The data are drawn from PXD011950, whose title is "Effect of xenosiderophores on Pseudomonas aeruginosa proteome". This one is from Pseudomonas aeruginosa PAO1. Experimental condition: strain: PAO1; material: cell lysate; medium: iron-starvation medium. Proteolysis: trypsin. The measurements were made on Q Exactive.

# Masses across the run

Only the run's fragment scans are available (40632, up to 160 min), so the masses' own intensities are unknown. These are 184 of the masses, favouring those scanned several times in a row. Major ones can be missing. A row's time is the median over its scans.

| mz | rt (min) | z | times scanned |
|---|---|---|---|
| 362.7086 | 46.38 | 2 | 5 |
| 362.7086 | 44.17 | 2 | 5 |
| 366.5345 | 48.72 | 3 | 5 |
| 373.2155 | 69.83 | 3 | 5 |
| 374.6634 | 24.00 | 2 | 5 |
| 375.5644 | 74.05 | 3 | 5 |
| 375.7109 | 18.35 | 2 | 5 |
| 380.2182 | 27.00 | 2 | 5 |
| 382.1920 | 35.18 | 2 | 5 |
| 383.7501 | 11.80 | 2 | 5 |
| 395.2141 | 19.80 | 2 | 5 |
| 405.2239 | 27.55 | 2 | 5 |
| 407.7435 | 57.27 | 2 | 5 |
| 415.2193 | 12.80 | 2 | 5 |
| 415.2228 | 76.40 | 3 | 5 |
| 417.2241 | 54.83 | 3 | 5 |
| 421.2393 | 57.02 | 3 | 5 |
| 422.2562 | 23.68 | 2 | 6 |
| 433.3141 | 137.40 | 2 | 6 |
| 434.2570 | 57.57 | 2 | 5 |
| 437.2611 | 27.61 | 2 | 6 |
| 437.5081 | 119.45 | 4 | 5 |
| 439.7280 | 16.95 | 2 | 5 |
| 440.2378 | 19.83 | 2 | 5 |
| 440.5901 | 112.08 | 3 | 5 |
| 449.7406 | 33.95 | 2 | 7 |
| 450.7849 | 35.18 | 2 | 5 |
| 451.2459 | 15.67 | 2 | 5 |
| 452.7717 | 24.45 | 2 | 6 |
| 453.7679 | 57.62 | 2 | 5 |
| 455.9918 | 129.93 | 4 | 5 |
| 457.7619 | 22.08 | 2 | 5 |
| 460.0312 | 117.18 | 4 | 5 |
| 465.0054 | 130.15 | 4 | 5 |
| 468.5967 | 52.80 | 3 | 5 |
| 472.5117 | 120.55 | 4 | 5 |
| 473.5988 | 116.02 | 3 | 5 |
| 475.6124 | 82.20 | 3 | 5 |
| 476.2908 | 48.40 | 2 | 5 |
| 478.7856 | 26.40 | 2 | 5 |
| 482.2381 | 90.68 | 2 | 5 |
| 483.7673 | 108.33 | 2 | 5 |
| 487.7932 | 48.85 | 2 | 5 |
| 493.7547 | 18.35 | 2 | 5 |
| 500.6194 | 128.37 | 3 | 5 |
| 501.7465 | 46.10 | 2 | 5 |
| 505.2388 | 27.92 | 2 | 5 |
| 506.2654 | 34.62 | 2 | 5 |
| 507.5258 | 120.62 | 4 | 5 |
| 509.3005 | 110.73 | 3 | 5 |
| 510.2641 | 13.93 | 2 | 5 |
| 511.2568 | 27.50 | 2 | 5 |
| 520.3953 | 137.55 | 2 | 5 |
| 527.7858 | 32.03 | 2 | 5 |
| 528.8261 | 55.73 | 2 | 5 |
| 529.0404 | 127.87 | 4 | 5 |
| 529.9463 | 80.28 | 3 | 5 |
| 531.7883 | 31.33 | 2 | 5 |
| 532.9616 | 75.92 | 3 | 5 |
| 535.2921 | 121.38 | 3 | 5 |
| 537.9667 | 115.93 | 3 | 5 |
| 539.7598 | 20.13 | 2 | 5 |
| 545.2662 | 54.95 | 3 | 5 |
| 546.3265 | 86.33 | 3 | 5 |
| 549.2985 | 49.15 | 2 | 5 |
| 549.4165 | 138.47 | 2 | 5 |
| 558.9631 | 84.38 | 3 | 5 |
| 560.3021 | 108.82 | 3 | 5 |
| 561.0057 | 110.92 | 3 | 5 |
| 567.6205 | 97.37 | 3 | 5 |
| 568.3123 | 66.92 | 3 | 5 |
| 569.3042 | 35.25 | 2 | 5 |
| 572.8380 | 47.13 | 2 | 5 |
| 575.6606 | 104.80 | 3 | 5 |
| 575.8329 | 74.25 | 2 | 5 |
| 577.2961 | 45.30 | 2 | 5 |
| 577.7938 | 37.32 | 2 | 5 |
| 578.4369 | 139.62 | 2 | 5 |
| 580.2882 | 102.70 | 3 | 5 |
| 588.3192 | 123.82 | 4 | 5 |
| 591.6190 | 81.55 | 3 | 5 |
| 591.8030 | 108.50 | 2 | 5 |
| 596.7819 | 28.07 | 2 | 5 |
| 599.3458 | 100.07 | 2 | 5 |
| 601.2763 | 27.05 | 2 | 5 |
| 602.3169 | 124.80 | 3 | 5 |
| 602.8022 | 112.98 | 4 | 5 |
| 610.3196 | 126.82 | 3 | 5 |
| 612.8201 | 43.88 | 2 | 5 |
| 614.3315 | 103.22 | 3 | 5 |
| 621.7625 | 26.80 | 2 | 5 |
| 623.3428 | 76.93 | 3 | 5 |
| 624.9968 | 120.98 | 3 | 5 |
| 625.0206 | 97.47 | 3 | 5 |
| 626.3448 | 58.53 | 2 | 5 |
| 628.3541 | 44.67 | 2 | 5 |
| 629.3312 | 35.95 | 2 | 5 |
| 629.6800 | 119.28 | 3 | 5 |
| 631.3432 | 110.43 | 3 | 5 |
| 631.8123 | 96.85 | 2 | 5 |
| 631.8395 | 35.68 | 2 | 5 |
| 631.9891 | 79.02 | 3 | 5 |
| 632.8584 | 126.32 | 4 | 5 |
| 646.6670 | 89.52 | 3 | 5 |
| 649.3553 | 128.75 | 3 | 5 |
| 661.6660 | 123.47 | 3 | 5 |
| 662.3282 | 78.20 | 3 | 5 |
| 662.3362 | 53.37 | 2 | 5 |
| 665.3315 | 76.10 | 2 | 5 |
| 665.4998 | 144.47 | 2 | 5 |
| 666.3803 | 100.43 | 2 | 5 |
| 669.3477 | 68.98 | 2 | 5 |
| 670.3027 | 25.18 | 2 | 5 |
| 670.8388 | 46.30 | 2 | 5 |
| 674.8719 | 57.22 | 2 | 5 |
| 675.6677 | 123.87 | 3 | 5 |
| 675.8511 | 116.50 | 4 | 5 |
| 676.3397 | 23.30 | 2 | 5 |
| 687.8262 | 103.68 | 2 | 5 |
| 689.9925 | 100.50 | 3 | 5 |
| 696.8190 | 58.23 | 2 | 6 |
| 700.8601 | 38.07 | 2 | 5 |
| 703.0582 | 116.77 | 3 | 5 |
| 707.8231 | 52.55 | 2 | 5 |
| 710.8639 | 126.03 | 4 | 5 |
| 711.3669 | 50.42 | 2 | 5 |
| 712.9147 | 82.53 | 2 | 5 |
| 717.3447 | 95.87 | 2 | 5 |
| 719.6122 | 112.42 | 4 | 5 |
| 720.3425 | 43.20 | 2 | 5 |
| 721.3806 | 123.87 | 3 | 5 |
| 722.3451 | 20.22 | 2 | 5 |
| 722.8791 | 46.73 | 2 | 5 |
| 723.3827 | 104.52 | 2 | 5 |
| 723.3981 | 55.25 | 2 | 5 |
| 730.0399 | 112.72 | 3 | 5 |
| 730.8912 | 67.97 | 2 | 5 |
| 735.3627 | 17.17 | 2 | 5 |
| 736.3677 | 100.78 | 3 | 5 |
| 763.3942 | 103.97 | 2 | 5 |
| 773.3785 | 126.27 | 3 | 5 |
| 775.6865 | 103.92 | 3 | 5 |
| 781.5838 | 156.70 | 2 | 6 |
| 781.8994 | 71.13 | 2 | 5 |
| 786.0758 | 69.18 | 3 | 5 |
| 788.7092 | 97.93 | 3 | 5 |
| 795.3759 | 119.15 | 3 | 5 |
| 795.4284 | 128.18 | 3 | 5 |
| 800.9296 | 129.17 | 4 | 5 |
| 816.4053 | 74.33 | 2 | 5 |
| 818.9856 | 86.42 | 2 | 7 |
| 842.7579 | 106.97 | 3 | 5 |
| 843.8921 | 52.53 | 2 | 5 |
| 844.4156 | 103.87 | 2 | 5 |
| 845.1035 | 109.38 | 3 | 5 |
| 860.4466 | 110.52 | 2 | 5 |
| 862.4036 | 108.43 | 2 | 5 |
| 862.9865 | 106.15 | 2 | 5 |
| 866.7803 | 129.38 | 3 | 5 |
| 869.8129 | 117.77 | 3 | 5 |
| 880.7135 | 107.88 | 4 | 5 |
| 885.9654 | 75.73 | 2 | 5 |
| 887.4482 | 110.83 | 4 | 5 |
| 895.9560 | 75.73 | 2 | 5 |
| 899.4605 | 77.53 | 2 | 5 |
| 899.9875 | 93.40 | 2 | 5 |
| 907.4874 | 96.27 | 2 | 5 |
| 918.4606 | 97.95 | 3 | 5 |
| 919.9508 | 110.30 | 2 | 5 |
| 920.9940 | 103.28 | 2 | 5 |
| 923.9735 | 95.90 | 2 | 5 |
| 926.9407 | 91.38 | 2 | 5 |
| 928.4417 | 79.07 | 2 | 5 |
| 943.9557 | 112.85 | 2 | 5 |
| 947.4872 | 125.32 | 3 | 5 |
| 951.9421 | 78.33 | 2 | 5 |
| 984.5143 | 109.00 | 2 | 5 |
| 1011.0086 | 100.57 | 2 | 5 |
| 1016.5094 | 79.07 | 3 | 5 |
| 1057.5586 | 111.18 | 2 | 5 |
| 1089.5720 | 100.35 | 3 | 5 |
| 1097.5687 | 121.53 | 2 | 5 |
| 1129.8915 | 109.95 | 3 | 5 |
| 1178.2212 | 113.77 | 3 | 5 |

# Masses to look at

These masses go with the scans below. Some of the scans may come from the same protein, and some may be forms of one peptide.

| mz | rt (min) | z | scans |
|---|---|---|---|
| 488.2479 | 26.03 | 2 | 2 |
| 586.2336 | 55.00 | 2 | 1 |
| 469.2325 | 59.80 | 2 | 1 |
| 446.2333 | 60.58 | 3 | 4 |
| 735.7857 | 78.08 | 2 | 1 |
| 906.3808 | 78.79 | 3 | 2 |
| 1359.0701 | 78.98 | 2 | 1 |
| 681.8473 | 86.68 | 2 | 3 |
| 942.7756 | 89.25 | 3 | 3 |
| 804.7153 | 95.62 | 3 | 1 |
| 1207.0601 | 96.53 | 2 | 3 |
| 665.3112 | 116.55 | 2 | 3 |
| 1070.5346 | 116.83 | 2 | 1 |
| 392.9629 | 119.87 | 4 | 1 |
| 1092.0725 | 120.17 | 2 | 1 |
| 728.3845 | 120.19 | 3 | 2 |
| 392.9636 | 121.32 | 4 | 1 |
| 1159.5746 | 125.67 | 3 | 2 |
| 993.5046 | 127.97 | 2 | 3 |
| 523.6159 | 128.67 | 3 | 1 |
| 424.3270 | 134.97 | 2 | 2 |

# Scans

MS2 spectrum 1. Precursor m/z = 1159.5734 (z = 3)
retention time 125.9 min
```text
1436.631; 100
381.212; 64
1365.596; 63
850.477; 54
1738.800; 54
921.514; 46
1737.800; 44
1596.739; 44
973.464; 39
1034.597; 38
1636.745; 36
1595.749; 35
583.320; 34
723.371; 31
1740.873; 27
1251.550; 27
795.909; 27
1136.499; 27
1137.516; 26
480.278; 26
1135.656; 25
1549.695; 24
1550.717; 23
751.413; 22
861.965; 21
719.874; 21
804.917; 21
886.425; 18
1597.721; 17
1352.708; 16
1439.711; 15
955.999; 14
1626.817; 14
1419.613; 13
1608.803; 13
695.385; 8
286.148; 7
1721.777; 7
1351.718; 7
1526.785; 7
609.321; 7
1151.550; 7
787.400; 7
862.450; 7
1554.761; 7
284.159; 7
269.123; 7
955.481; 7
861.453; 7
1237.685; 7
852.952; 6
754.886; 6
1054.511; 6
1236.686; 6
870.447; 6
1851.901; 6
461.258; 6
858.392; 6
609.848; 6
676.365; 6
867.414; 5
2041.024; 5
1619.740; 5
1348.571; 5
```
Fragment ions: 381.212: y3; 480.278: y4; 609.321: y5; 723.371: y6; 886.425: y7; 973.464: y8; 1251.550: y10; 1365.596: y11; 1436.631: y12; 1549.695: y13; 1636.745: y14; 1737.800: y15; 286.148: b2; 583.320: b5; 751.413: b7; 850.477: b8; 921.514: b9; 461.258: b9²⁺; 1034.597: b10; 1135.656: b11; 1236.686: b12; 1351.718: b13; 676.365: b13²⁺; 719.874: b14²⁺; 1626.817: b16; 870.447: b17²⁺; 1348.571: y11-NH3; 1419.613: y12-NH3; 1619.740: y14-NH3; 1054.511: y19-H2O²⁺; 269.123: b2-NH3; 609.848: b12-H2O²⁺; 754.886: b15-NH3²⁺; 1608.803: b16-H2O; 804.917: b16-H2O²⁺; 861.453: b17-H2O²⁺; 861.965: b17-NH3²⁺; 955.481: b19-H2O²⁺; 955.999: b19-NH3²⁺; 1237.685: b12 isotope; 1738.800: y15 isotope
Ranking:
1. ERPSLPAVALTTDSSTITSIANDYSYNEVFSK (99%)

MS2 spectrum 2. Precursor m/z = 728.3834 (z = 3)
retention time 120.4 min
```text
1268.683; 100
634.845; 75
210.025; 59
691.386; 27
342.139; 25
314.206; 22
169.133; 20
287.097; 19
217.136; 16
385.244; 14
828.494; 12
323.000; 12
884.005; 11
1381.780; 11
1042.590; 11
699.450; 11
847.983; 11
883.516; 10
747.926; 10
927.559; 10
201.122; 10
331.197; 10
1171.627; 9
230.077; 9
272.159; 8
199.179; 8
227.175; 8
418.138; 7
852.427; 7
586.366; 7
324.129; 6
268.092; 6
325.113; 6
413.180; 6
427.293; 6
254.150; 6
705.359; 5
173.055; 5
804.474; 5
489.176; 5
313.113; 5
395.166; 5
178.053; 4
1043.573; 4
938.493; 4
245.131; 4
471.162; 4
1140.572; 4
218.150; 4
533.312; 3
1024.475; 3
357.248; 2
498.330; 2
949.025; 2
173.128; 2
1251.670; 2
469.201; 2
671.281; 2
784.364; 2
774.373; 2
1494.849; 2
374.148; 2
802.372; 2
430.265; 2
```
Fragment ions: 331.197: y3; 430.265: y4; 586.366: y5; 699.450: y6; 828.494: y7; 927.559: y8; 1042.590: y9; 1171.627: y10; 1268.683: y11; 634.845: y11²⁺; 691.386: y12²⁺; 1494.849: y13; 747.926: y13²⁺; 804.474: y14²⁺; 847.983: y15²⁺; 949.025: y17²⁺; 173.055: b2; 230.077: b3; 287.097: b4; 418.138: b5; 489.176: b6; 802.372: b9; 471.162: b6-H2O; 671.281: b8-H2O; 784.364: b9-H2O; 173.128: internal SL-CO; 199.179: internal LL-CO; 201.122: internal SL; 227.175: internal LL; 254.150: internal ASL-H2O; 272.159: internal ASL; 314.206: internal SLL; 385.244: internal ASLL; 427.293: internal SLLL
Ranking:
1. DGGGMASLLLPEDVEIRVPSK (99%)

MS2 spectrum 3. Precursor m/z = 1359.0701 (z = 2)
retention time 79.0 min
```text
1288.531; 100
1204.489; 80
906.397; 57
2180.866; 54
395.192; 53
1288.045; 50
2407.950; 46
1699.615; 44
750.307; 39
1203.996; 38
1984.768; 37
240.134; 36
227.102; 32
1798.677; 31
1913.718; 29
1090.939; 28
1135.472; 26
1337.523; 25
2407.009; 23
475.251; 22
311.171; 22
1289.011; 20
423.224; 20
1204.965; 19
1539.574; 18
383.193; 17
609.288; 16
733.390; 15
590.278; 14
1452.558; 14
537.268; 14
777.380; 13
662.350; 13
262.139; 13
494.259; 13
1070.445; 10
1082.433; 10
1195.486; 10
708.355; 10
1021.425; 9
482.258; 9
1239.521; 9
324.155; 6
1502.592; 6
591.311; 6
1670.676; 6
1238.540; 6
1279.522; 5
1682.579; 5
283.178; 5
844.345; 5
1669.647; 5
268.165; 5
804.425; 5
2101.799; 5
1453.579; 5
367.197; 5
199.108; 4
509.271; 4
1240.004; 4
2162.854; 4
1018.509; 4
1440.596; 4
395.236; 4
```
Fragment ions: 262.139: y2; 475.251: y4; 590.278: y5; 750.307: y6; 906.397: y8; 1021.425: y9; 1135.472: y10; 1337.523: y12; 1452.558: y13; 1539.574: y14; 1699.615: y15; 1798.677: y16; 1913.718: y17; 1984.768: y18; 2180.866: y20; 1090.939: y20²⁺; 1203.996: y22²⁺; 1239.521: y23²⁺; 1288.045: y24²⁺; 240.134: b3; 311.171: b4; 537.268: b6; 733.390: b8; 804.425: b9; 1018.509: b11; 1682.579: y15-NH3; 2162.854: y20-H2O; 1082.433: y20-NH3²⁺; 1195.486: y22-NH3²⁺; 1279.522: y24-NH3²⁺; 283.178: a4; 509.271: a6; 199.108: internal PE-CO; 227.102: internal PE; 268.165: internal PVA; 324.155: internal PEP; 383.193: internal PVAD; 395.192: internal PAPE; 423.224: internal PEPV; 482.258: internal PVADV; 494.259: internal PEPVA; 591.311: internal PAPEPV; 609.288: internal PEPVAD; 1204.489: y22²⁺ isotope
Ranking:
1. AAPAPEPVADVC[+57.0215]SDSDNDGVC[+57.0215]DNVDK (99%)

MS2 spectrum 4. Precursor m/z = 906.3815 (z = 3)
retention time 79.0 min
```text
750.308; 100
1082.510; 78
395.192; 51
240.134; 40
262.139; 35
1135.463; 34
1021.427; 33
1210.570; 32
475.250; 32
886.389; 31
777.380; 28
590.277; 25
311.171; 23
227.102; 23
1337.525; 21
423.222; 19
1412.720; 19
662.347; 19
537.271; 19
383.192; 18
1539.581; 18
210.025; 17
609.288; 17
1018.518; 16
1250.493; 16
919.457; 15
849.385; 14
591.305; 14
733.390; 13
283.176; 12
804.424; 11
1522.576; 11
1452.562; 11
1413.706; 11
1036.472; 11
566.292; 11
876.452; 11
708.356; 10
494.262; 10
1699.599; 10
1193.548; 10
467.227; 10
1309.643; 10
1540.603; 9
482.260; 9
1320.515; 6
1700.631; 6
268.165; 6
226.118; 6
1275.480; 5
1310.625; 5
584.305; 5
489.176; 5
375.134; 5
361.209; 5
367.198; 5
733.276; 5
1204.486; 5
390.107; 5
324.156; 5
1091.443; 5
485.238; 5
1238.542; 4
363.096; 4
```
The same neutral mass as scan 3, at another charge and at about the same time. The peaks in common include that scan's y5, y6, y9, y10, y12, y13, y14 and y15.
Fragment ions: 262.139: y2; 361.209: y3; 475.250: y4; 590.277: y5; 750.308: y6; 849.385: y7; 1021.427: y9; 1135.463: y10; 1250.493: y11; 1337.525: y12; 1452.562: y13; 1539.581: y14; 1699.599: y15; 240.134: b3; 311.171: b4; 537.271: b6; 733.390: b8; 804.424: b9; 919.457: b10; 1018.518: b11; 733.276: y6-NH3; 1320.515: y12-NH3; 1522.576: y14-NH3; 283.176: a4; 227.102: internal PE; 268.165: internal PVA; 324.156: internal PEP; 363.096: internal C[+57.0215]SD; 375.134: internal DVC[+57.0215]; 383.192: internal PVAD; 390.107: internal C[+57.0215]DN; 395.192: internal PAPE; 423.222: internal PEPV; 482.260: internal PVADV; 489.176: internal VC[+57.0215]DN; 494.262: internal PEPVA; 609.288: internal PEPVAD
Ranking:
1. AAPAPEPVADVC[+57.0215]SDSDNDGVC[+57.0215]DNVDK (99%)

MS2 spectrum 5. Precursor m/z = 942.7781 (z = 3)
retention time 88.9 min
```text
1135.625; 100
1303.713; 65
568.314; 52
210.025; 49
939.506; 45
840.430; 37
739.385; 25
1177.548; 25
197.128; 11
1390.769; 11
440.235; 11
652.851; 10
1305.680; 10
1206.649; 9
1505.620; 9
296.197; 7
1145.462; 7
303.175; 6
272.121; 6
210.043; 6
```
Fragment ions: 303.175: y2; 440.235: y3; 739.385: y6; 840.430: y7; 939.506: y8; 1135.625: y10; 568.314: y10²⁺; 1206.649: y11; 1303.713: y12; 1390.769: y13; 272.121: b3; 1145.462: b13; 1505.620: b17-H2O; 197.128: internal PV; 296.197: internal PVV
Ranking:
1. VGDGDSGPNTGGMGAYSPAPVVTAEVHQR (90%)

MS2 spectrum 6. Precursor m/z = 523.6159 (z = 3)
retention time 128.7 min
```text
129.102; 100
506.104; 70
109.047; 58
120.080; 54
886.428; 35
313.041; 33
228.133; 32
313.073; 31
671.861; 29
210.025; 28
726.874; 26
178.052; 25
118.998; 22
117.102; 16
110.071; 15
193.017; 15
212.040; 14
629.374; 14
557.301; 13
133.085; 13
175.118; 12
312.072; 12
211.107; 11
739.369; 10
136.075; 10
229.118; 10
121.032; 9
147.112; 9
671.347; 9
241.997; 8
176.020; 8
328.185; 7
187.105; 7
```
Fragment ions: 147.112: y1; 739.369: y6; 886.428: y7; 557.301: y9²⁺; 671.347: y11²⁺; 228.133: b2; 129.102: y1-H2O; 726.874: y12-NH3²⁺; 211.107: b2-NH3; 328.185: internal LDV; 120.080: imm F
Ranking:
1. VQLDVKFDFDKSK (90%)

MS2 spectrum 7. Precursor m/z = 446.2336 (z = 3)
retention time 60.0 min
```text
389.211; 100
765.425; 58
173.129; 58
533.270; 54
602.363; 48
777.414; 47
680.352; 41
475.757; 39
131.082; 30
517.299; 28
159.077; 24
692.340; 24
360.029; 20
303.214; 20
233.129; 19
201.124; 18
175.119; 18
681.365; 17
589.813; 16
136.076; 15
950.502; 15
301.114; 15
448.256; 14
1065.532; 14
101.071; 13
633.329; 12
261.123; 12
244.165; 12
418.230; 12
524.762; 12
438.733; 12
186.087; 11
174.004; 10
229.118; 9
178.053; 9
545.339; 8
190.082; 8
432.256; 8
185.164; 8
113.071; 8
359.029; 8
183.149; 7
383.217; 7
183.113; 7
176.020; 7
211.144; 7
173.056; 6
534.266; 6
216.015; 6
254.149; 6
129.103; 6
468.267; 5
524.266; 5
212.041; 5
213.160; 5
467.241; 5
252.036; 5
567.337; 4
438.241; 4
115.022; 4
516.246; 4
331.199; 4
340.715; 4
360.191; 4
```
Fragment ions: 175.119: y1; 303.214: y2; 432.256: y3; 545.339: y4; 602.363: y5; 765.425: y6; 383.217: y6²⁺; 950.502: y8; 475.757: y8²⁺; 1065.532: y9; 533.270: y9²⁺; 589.813: y10²⁺; 633.329: y11²⁺; 159.077: b2; 438.241: y7-H2O²⁺; 438.733: y7-NH3²⁺; 467.241: y8-NH3²⁺; 524.266: y9-H2O²⁺; 524.762: y9-NH3²⁺; 254.149: b3-H2O; 131.082: a2; 244.165: a3; 173.056: internal DG; 173.129: internal SL-CO; 183.113: internal SL-H2O; 186.087: internal GQ; 201.124: internal SL; 229.118: internal LD; 301.114: internal DGQ; 101.071: imm Q; 136.076: imm Y
Ranking:
1. ASLDGQYGLEKR (99%)

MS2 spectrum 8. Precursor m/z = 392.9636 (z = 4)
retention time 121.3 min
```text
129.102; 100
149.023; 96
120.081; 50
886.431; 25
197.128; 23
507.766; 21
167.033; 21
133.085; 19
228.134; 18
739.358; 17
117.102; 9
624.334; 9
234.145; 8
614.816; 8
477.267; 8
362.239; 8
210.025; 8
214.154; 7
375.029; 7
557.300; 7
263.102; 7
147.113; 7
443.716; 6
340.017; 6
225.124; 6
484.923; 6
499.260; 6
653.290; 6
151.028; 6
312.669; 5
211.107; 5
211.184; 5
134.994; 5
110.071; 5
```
Same neutral mass as scan 6, in a different charge state, but 7 min earlier. Recurring here: that scan's b2, y1, y6, y7 and y9²⁺.
Fragment ions: 147.113: y1; 234.145: y2; 362.239: y3; 477.267: y4; 624.334: y5; 312.669: y5²⁺; 739.358: y6; 886.431: y7; 443.716: y7²⁺; 507.766: y8²⁺; 557.300: y9²⁺; 614.816: y10²⁺; 228.134: b2; 129.102: y1-H2O; 211.107: b2-NH3; 120.081: imm F
Ranking:
1. VQLDVKFDFDKSK (99%)

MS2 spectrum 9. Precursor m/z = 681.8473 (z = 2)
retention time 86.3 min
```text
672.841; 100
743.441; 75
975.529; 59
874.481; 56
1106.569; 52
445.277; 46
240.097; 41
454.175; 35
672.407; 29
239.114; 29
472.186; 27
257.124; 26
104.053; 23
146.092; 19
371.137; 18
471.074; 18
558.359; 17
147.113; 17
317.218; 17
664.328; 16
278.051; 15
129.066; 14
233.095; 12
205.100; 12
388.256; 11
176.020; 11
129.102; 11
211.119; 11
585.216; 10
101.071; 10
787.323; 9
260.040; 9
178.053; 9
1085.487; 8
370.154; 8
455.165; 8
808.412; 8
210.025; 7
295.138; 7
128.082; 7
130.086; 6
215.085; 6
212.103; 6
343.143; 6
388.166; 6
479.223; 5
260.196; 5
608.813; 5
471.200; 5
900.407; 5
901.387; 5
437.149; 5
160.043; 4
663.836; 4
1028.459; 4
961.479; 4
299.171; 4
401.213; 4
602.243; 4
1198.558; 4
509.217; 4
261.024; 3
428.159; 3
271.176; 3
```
Fragment ions: 147.113: y1; 260.196: y2; 317.218: y3; 388.256: y4; 445.277: y5; 558.359: y6; 672.407: y7; 743.441: y8; 874.481: y9; 975.529: y10; 1106.569: y11; 257.124: b2; 388.166: b3; 129.102: y1-H2O; 130.086: y1-NH3; 608.813: y12-H2O²⁺; 239.114: b2-H2O; 240.097: b2-NH3; 370.154: b3-H2O; 371.137: b3-NH3; 471.200: b4-H2O; 472.186: b4-NH3; 602.243: b5-H2O; 787.323: b7-H2O; 900.407: b8-H2O; 901.387: b8-NH3; 1028.459: b10-H2O; 1085.487: b11-H2O; 101.071: a1; 672.841: precursor-H2O²⁺; 129.066: internal GA; 205.100: internal MT-CO; 215.085: internal MT-H2O; 233.095: internal MT; 299.171: internal ANI; 104.053: imm M
Ranking:
1. QQMTMANIGAGLK (99%)

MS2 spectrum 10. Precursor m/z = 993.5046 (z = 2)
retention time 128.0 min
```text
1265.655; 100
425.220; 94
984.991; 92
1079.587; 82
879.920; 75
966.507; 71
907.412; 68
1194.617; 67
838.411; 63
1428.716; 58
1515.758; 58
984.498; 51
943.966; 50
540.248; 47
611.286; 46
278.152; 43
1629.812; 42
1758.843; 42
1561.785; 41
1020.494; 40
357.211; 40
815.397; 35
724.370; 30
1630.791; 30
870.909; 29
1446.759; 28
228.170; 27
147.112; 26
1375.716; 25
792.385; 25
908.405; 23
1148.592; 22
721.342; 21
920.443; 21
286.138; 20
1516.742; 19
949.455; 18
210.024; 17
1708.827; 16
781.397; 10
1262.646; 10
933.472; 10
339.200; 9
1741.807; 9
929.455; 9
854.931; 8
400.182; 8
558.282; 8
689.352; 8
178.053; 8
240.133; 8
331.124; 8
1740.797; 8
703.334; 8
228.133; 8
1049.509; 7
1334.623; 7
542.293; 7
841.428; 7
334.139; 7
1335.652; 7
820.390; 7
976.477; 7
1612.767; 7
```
Fragment ions: 147.112: y1; 278.152: y2; 425.220: y3; 540.248: y4; 611.286: y5; 724.370: y6; 838.411: y7; 966.507: y8; 1079.587: y9; 1194.617: y10; 1265.655: y11; 1428.716: y12; 1515.758: y13; 1629.812: y14; 815.397: y14²⁺; 1758.843: y15; 879.920: y15²⁺; 943.966: y16²⁺; 228.170: b2; 357.211: b3; 558.282: b5; 721.342: b6; 792.385: b7; 907.412: b8; 1020.494: b9; 1148.592: b10; 1262.646: b11; 1375.716: b12; 1446.759: b13; 1561.785: b14; 781.397: b14²⁺; 1708.827: b15; 854.931: b15²⁺; 920.443: b16²⁺; 820.390: y7-H2O; 1612.767: y14-NH3; 1740.797: y15-H2O; 1741.807: y15-NH3; 870.909: y15-H2O²⁺; 339.200: b3-H2O; 703.334: b6-H2O; 984.498: precursor-H2O²⁺; 984.991: precursor-NH3²⁺; 228.133: internal NL; 331.124: internal ENS; 334.139: internal ADF
Ranking:
1. VKENSYADIKNLADFMK (99%)

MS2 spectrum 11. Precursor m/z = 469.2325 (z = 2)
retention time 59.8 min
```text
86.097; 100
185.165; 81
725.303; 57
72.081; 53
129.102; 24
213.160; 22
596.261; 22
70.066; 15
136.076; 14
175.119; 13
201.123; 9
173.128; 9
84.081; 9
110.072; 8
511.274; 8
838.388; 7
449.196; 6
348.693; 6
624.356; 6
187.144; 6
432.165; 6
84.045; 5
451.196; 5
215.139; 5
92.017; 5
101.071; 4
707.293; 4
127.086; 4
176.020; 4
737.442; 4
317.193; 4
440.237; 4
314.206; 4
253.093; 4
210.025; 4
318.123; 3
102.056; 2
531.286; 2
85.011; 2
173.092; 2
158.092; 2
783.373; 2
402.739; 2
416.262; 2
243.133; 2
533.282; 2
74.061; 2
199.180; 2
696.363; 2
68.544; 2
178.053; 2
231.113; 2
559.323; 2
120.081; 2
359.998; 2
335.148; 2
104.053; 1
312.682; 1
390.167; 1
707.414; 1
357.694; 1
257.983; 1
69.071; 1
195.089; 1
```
Fragment ions: 175.119: y1; 335.148: y2; 449.196: y3; 596.261: y4; 725.303: y5; 838.388: y6; 213.160: b2; 158.092: y1-NH3; 318.123: y2-NH3; 432.165: y3-NH3; 707.293: y5-H2O; 185.165: a2; 314.206: a3; 215.139: internal IE-CO; 243.133: internal IE; 72.081: imm V; 84.045: imm E-H2O; 86.097: imm L/I; 102.056: imm E; 120.081: imm F
Ranking:
1. VIEFNC[+57.0215]R (99%)

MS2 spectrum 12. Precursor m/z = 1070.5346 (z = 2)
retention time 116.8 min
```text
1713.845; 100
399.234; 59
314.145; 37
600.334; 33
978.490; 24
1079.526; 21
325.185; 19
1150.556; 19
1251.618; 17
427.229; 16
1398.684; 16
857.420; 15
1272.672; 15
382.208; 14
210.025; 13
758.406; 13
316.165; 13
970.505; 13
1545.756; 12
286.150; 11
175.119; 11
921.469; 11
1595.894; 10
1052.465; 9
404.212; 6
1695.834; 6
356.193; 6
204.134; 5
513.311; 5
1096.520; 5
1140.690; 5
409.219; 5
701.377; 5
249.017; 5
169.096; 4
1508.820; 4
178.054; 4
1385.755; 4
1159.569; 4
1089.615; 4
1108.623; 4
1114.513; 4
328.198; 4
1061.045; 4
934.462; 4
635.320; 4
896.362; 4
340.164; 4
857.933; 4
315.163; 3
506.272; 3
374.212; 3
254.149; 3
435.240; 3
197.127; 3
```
Fragment ions: 204.134: y2; 404.212: y4; 600.334: y6; 701.377: y7; 758.406: y8; 921.469: y9; 978.490: y10; 1079.526: y11; 1150.556: y12; 1251.618: y13; 1398.684: y14; 1545.756: y15; 1713.845: y17; 857.420: y17²⁺; 314.145: b5; 427.229: b6; 315.163: y3-H2O; 1695.834: y17-H2O; 409.219: b6-H2O; 506.272: b7-H2O; 286.150: a5; 399.234: a6; 169.096: internal PA; 197.127: internal PV; 316.165: internal PAF; 635.320: internal PAFFTA
Ranking:
1. AGGAGIPAFFTATGYGTPVAEGK (99%)

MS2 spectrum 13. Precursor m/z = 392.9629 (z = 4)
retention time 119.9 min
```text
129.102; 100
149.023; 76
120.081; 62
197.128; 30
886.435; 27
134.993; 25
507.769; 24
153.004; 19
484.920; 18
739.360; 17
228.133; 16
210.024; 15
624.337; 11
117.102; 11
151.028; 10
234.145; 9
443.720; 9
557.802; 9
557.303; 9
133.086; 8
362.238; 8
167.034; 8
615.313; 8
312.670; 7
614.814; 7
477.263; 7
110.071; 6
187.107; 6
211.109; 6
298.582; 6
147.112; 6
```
Same precursor as scan 8. Recurring here: scan 8's y5, y5²⁺, y6, y7, y7²⁺, y8²⁺, y9²⁺ and y10²⁺.
Fragment ions: 147.112: y1; 234.145: y2; 362.238: y3; 477.263: y4; 624.337: y5; 312.670: y5²⁺; 739.360: y6; 886.435: y7; 443.720: y7²⁺; 507.769: y8²⁺; 557.303: y9²⁺; 614.814: y10²⁺; 228.133: b2; 129.102: y1-H2O; 211.109: b2-NH3; 120.081: imm F; 557.802: y9²⁺ isotope; 615.313: y10²⁺ isotope
Ranking:
1. VQLDVKFDFDKSK (99%)

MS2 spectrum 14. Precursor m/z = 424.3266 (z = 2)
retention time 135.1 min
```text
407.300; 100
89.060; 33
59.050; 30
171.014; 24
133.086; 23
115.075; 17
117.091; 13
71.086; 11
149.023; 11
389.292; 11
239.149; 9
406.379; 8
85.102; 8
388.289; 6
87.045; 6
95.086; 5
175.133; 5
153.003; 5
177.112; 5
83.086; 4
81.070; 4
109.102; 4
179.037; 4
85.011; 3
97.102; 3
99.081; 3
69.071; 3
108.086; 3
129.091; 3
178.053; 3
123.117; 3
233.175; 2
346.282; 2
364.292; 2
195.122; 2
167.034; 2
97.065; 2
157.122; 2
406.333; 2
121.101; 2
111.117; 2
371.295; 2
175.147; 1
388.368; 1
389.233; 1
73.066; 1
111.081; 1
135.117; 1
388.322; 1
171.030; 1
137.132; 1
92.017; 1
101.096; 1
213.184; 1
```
Fragment ions: nothing assigned
Ranking: none found

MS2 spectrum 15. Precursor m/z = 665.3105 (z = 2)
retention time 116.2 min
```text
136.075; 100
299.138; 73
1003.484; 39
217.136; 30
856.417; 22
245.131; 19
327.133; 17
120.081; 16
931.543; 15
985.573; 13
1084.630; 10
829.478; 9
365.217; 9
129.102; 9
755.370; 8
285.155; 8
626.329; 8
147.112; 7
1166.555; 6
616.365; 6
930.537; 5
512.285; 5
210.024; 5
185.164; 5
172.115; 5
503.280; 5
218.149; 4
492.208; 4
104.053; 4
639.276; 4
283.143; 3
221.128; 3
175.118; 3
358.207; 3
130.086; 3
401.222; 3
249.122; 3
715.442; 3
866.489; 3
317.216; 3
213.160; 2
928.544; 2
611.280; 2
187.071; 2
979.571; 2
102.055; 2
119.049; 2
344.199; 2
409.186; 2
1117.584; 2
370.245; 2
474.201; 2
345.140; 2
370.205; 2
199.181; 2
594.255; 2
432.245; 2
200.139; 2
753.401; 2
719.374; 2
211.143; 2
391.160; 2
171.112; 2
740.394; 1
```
Fragment ions: 147.112: y1; 218.149: y2; 365.217: y3; 512.285: y4; 626.329: y5; 755.370: y6; 856.417: y7; 1003.484: y8; 1166.555: y9; 327.133: b2; 474.201: b3; 129.102: y1-H2O; 130.086: y1-NH3; 200.139: y2-H2O; 299.138: a2; 221.128: internal FT-CO; 249.122: internal FT; 345.140: internal TEN; 391.160: internal ENF; 409.186: internal NFF; 492.208: internal FTEN; 102.055: imm E; 120.081: imm F; 136.075: imm Y
Ranking:
1. YYFTENFFAK (99%)

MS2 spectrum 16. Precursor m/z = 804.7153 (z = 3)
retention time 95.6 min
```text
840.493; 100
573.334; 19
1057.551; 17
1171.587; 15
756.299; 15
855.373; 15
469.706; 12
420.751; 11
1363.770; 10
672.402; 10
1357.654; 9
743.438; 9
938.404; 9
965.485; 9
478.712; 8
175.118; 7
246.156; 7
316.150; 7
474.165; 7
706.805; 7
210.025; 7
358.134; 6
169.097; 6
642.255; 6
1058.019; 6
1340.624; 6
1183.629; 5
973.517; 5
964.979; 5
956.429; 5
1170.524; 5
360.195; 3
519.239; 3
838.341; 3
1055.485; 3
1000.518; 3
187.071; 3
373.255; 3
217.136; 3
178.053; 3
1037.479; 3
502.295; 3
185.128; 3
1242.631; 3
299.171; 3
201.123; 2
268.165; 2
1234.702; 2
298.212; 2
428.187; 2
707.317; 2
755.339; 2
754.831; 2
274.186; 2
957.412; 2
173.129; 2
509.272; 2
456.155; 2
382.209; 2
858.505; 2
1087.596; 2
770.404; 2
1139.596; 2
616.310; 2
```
Fragment ions: 175.118: y1; 274.186: y2; 373.255: y3; 502.295: y4; 573.334: y5; 672.402: y6; 743.438: y7; 840.493: y8; 420.751: y8²⁺; 1000.518: y9; 1057.551: y10; 1171.587: y11; 1242.631: y12; 1357.654: y13; 474.165: b4; 642.255: b6; 756.299: b7; 855.373: b8; 956.429: b9; 1055.485: b10; 1170.524: b11; 1340.624: y13-NH3; 456.155: b4-H2O; 838.341: b8-NH3; 938.404: b9-H2O; 1037.479: b10-H2O; 169.097: internal PA; 173.129: internal VT-CO; 187.071: internal DA; 201.123: internal VT; 268.165: internal PAV; 316.150: internal TVD; 358.134: internal DANG; 382.209: internal PANV
Ranking:
1. C[+57.0215]PDTPANVTVDANGC[+57.0215]PAVAEVVR (99%)

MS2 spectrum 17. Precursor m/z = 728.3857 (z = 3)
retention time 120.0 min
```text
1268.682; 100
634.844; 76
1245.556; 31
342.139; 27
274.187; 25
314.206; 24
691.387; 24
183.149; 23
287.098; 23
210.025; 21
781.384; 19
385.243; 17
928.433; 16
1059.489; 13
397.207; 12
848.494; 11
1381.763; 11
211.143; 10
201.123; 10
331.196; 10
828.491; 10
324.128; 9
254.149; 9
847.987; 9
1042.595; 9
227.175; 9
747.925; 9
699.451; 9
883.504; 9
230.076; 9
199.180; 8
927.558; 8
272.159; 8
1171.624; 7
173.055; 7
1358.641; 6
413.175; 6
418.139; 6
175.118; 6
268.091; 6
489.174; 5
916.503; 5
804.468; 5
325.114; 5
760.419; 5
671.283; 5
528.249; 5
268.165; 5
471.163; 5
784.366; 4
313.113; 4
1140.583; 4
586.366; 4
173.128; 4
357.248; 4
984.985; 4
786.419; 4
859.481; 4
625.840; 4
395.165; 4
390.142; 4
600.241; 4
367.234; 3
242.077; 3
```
The same precursor as scan 2 and at about the same time. The peaks in common include that scan's y9, y10, y11, y11²⁺, y12²⁺, y13²⁺, y14²⁺ and y15²⁺.
Fragment ions: 331.196: y3; 586.366: y5; 699.451: y6; 828.491: y7; 927.558: y8; 1042.595: y9; 1171.624: y10; 1268.682: y11; 634.844: y11²⁺; 1381.763: y12; 691.387: y12²⁺; 747.925: y13²⁺; 804.468: y14²⁺; 847.987: y15²⁺; 883.504: y16²⁺; 173.055: b2; 230.076: b3; 287.098: b4; 418.139: b5; 489.174: b6; 625.840: y11-H2O²⁺; 471.163: b6-H2O; 671.283: b8-H2O; 784.366: b9-H2O; 390.142: a5; 173.128: internal SL-CO; 183.149: internal LP-CO; 199.180: internal LL-CO; 201.123: internal SL; 211.143: internal LP; 227.175: internal LL; 254.149: internal ASL-H2O; 272.159: internal ASL; 314.206: internal SLL; 385.243: internal ASLL; 848.494: y15²⁺ isotope
Ranking:
1. DGGGMASLLLPEDVEIRVPSK (99%)

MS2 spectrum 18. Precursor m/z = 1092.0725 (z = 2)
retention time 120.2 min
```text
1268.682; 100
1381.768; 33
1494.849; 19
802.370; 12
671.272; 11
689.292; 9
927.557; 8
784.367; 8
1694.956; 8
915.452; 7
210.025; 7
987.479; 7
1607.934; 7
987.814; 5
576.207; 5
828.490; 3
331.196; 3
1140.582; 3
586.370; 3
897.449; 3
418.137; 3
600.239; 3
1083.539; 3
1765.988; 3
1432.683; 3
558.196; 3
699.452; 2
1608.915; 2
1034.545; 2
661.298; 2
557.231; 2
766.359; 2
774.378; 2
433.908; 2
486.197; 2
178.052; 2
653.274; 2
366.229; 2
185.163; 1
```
Same neutral mass as scan 2, at another charge and at about the same time. Shared peaks include that scan's b9, y3, y5, y6, y7, y8, y11 and y13.
Fragment ions: 331.196: y3; 586.370: y5; 699.452: y6; 828.490: y7; 927.557: y8; 1268.682: y11; 1381.768: y12; 1494.849: y13; 1607.934: y14; 1694.956: y15; 1765.988: y16; 1034.545: y20²⁺; 418.137: b5; 576.207: b7; 689.292: b8; 802.370: b9; 915.452: b10; 558.196: b7-H2O; 671.272: b8-H2O; 784.367: b9-H2O; 897.449: b10-H2O; 661.298: a8; 774.378: a9; 1083.539: precursor-NH3²⁺
Ranking:
1. DGGGMASLLLPEDVEIRVPSK (99%)

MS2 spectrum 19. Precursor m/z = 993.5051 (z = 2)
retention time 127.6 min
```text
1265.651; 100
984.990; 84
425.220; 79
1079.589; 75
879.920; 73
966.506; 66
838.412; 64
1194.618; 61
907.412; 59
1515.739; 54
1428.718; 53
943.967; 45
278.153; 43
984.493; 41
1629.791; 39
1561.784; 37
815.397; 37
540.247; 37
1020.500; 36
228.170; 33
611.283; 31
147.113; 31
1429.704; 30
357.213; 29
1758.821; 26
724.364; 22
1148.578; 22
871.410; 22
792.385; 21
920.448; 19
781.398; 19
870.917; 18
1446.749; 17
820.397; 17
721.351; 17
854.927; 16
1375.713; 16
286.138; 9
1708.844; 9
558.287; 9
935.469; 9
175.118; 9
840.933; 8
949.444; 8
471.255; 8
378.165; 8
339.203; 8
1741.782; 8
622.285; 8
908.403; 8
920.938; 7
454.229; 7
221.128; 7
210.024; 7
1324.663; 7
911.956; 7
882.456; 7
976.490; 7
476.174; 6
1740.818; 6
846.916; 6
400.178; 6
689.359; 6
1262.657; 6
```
The same precursor as scan 10 and at about the same time. Recurring here: scan 10's y11, y12, y13, y14, y14²⁺, y15, y15²⁺ and y16²⁺.
Fragment ions: 147.113: y1; 278.153: y2; 425.220: y3; 540.247: y4; 611.283: y5; 724.364: y6; 838.412: y7; 966.506: y8; 1079.589: y9; 1194.618: y10; 1265.651: y11; 1428.718: y12; 1515.739: y13; 1629.791: y14; 815.397: y14²⁺; 1758.821: y15; 879.920: y15²⁺; 943.967: y16²⁺; 228.170: b2; 357.213: b3; 471.255: b4; 558.287: b5; 721.351: b6; 792.385: b7; 907.412: b8; 1020.500: b9; 1375.713: b12; 1446.749: b13; 1561.784: b14; 781.398: b14²⁺; 1708.844: b15; 854.927: b15²⁺; 920.448: b16²⁺; 820.397: y7-H2O; 1740.818: y15-H2O; 870.917: y15-H2O²⁺; 871.410: y15-NH3²⁺; 339.203: b3-H2O; 454.229: b4-NH3; 984.493: precursor-H2O²⁺; 984.990: precursor-NH3²⁺
Ranking:
1. VKENSYADIKNLADFMK (99%)

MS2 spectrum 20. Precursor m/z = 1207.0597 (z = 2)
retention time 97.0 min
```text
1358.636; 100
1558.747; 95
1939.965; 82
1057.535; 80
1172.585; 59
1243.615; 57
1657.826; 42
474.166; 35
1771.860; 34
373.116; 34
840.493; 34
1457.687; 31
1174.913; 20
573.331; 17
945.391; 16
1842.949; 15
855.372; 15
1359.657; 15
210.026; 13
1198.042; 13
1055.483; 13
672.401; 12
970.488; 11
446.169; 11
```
Against scan 16, the neutral mass is about 0.98 Da heavier. The peaks in common include that scan's b4, b8, b10, y5, y6, y8 and y10. Moved by the same mass: that scan's y11 to 1172.585, y12 to 1243.615, y13 to 1358.636.
Fragment ions: 573.331: y5; 672.401: y6; 840.493: y8; 1057.535: y10; 1172.585: y11; 1243.615: y12; 1358.636: y13; 1457.687: y14; 1558.747: y15; 1657.826: y16; 1771.860: y17; 1939.965: y19; 970.488: y19²⁺; 373.116: b3; 474.166: b4; 855.372: b8; 1055.483: b10; 446.169: a4; 1198.042: precursor-H2O²⁺
Ranking:
1. C[+57.0215]PDTPANVTVDAN[+0.9840]GC[+57.0215]PAVAEVVR (99%)

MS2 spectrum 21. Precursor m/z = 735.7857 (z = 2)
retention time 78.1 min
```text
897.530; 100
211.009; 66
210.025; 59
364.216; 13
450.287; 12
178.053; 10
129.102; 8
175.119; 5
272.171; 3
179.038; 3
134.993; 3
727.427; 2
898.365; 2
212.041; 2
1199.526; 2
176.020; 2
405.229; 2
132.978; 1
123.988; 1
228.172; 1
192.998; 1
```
Fragment ions: nothing assigned
Ranking: no confident match

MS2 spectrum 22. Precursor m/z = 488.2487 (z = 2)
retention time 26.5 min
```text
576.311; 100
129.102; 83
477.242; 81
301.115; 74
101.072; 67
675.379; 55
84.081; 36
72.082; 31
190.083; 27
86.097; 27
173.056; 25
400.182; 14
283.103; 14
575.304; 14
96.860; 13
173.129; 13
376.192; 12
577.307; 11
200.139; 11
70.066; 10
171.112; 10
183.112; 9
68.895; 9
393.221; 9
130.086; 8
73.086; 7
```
Fragment ions: 376.192: y4; 477.242: y5; 576.311: y6; 675.379: y7; 173.056: b2; 301.115: b3; 400.182: b4; 393.221: y8-H2O²⁺; 283.103: b3-H2O; 72.082: imm V; 101.072: imm Q
Ranking:
1. DGQVVTSGGR (99%)

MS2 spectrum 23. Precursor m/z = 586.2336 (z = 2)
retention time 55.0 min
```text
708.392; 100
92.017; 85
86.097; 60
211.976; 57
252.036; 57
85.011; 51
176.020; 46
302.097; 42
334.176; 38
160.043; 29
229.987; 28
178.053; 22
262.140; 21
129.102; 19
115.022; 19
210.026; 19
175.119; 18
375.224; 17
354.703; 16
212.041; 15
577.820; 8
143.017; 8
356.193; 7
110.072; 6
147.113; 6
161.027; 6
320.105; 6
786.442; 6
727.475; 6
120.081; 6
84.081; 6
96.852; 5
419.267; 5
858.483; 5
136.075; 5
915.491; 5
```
Fragment ions: nothing assigned
Ranking: no reliable match

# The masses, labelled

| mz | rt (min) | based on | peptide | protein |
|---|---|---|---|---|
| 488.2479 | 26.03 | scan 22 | DGQVVTSGGR | purD |
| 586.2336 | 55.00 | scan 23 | unassigned | - |
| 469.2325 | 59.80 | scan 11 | VIEFNC[+57.0215]R | purD |
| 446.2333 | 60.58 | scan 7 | ASLDGQYGLEKR | oprF |
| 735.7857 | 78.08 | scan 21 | unassigned | - |
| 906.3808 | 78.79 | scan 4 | AAPAPEPVADVC[+57.0215]SDSDNDGVC[+57.0215]DNVDK | oprF |
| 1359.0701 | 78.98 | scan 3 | AAPAPEPVADVC[+57.0215]SDSDNDGVC[+57.0215]DNVDK | oprF |
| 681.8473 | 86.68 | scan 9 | QQMTMANIGAGLK | oprF |
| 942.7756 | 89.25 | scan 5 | VGDGDSGPNTGGMGAYSPAPVVTAEVHQR | purD |
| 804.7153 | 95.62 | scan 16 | C[+57.0215]PDTPANVTVDANGC[+57.0215]PAVAEVVR | oprF |
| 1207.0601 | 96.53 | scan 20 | C[+57.0215]PDTPANVTVDAN[+0.9840]GC[+57.0215]PAVAEVVR | oprF |
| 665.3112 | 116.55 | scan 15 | YYFTENFFAK | oprF |
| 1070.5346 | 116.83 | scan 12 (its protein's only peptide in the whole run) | AGGAGIPAFFTATGYGTPVAEGK | dhcA (rests on one peptide) |
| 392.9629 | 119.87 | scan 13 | VQLDVKFDFDKSK | oprF |
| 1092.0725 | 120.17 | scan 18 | DGGGMASLLLPEDVEIRVPSK | gmhA |
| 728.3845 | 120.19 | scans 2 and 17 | DGGGMASLLLPEDVEIRVPSK | gmhA |
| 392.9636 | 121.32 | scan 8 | VQLDVKFDFDKSK | oprF |
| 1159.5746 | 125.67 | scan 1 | ERPSLPAVALTTDSSTITSIANDYSYNEVFSK | gmhA |
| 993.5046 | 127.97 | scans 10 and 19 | VKENSYADIKNLADFMK | oprF |
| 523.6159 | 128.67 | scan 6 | VQLDVKFDFDKSK | oprF |
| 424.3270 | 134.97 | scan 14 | unassigned | - |

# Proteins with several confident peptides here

- Scans 1, 2, 17 and 18: 2 peptides of Phosphoheptose isomerase (gmhA, Q9HVZ0). These scans cover residues 72-103 and 148-168 of its 197 residues.
- Scans 3, 4, 6, 7, 8, 9, 10, 13, 15, 16, 19 and 20: 7 peptides of Outer membrane porin F (oprF, P13794). These scans cover residues 132-166 and 189-267 of its 350 residues.
- Scans 5, 11 and 22: 3 peptides of Phosphoribosylamine--glycine ligase (purD, Q9HUV8). These scans cover residues 217-245, 283-289 and 372-381 of its 429 residues.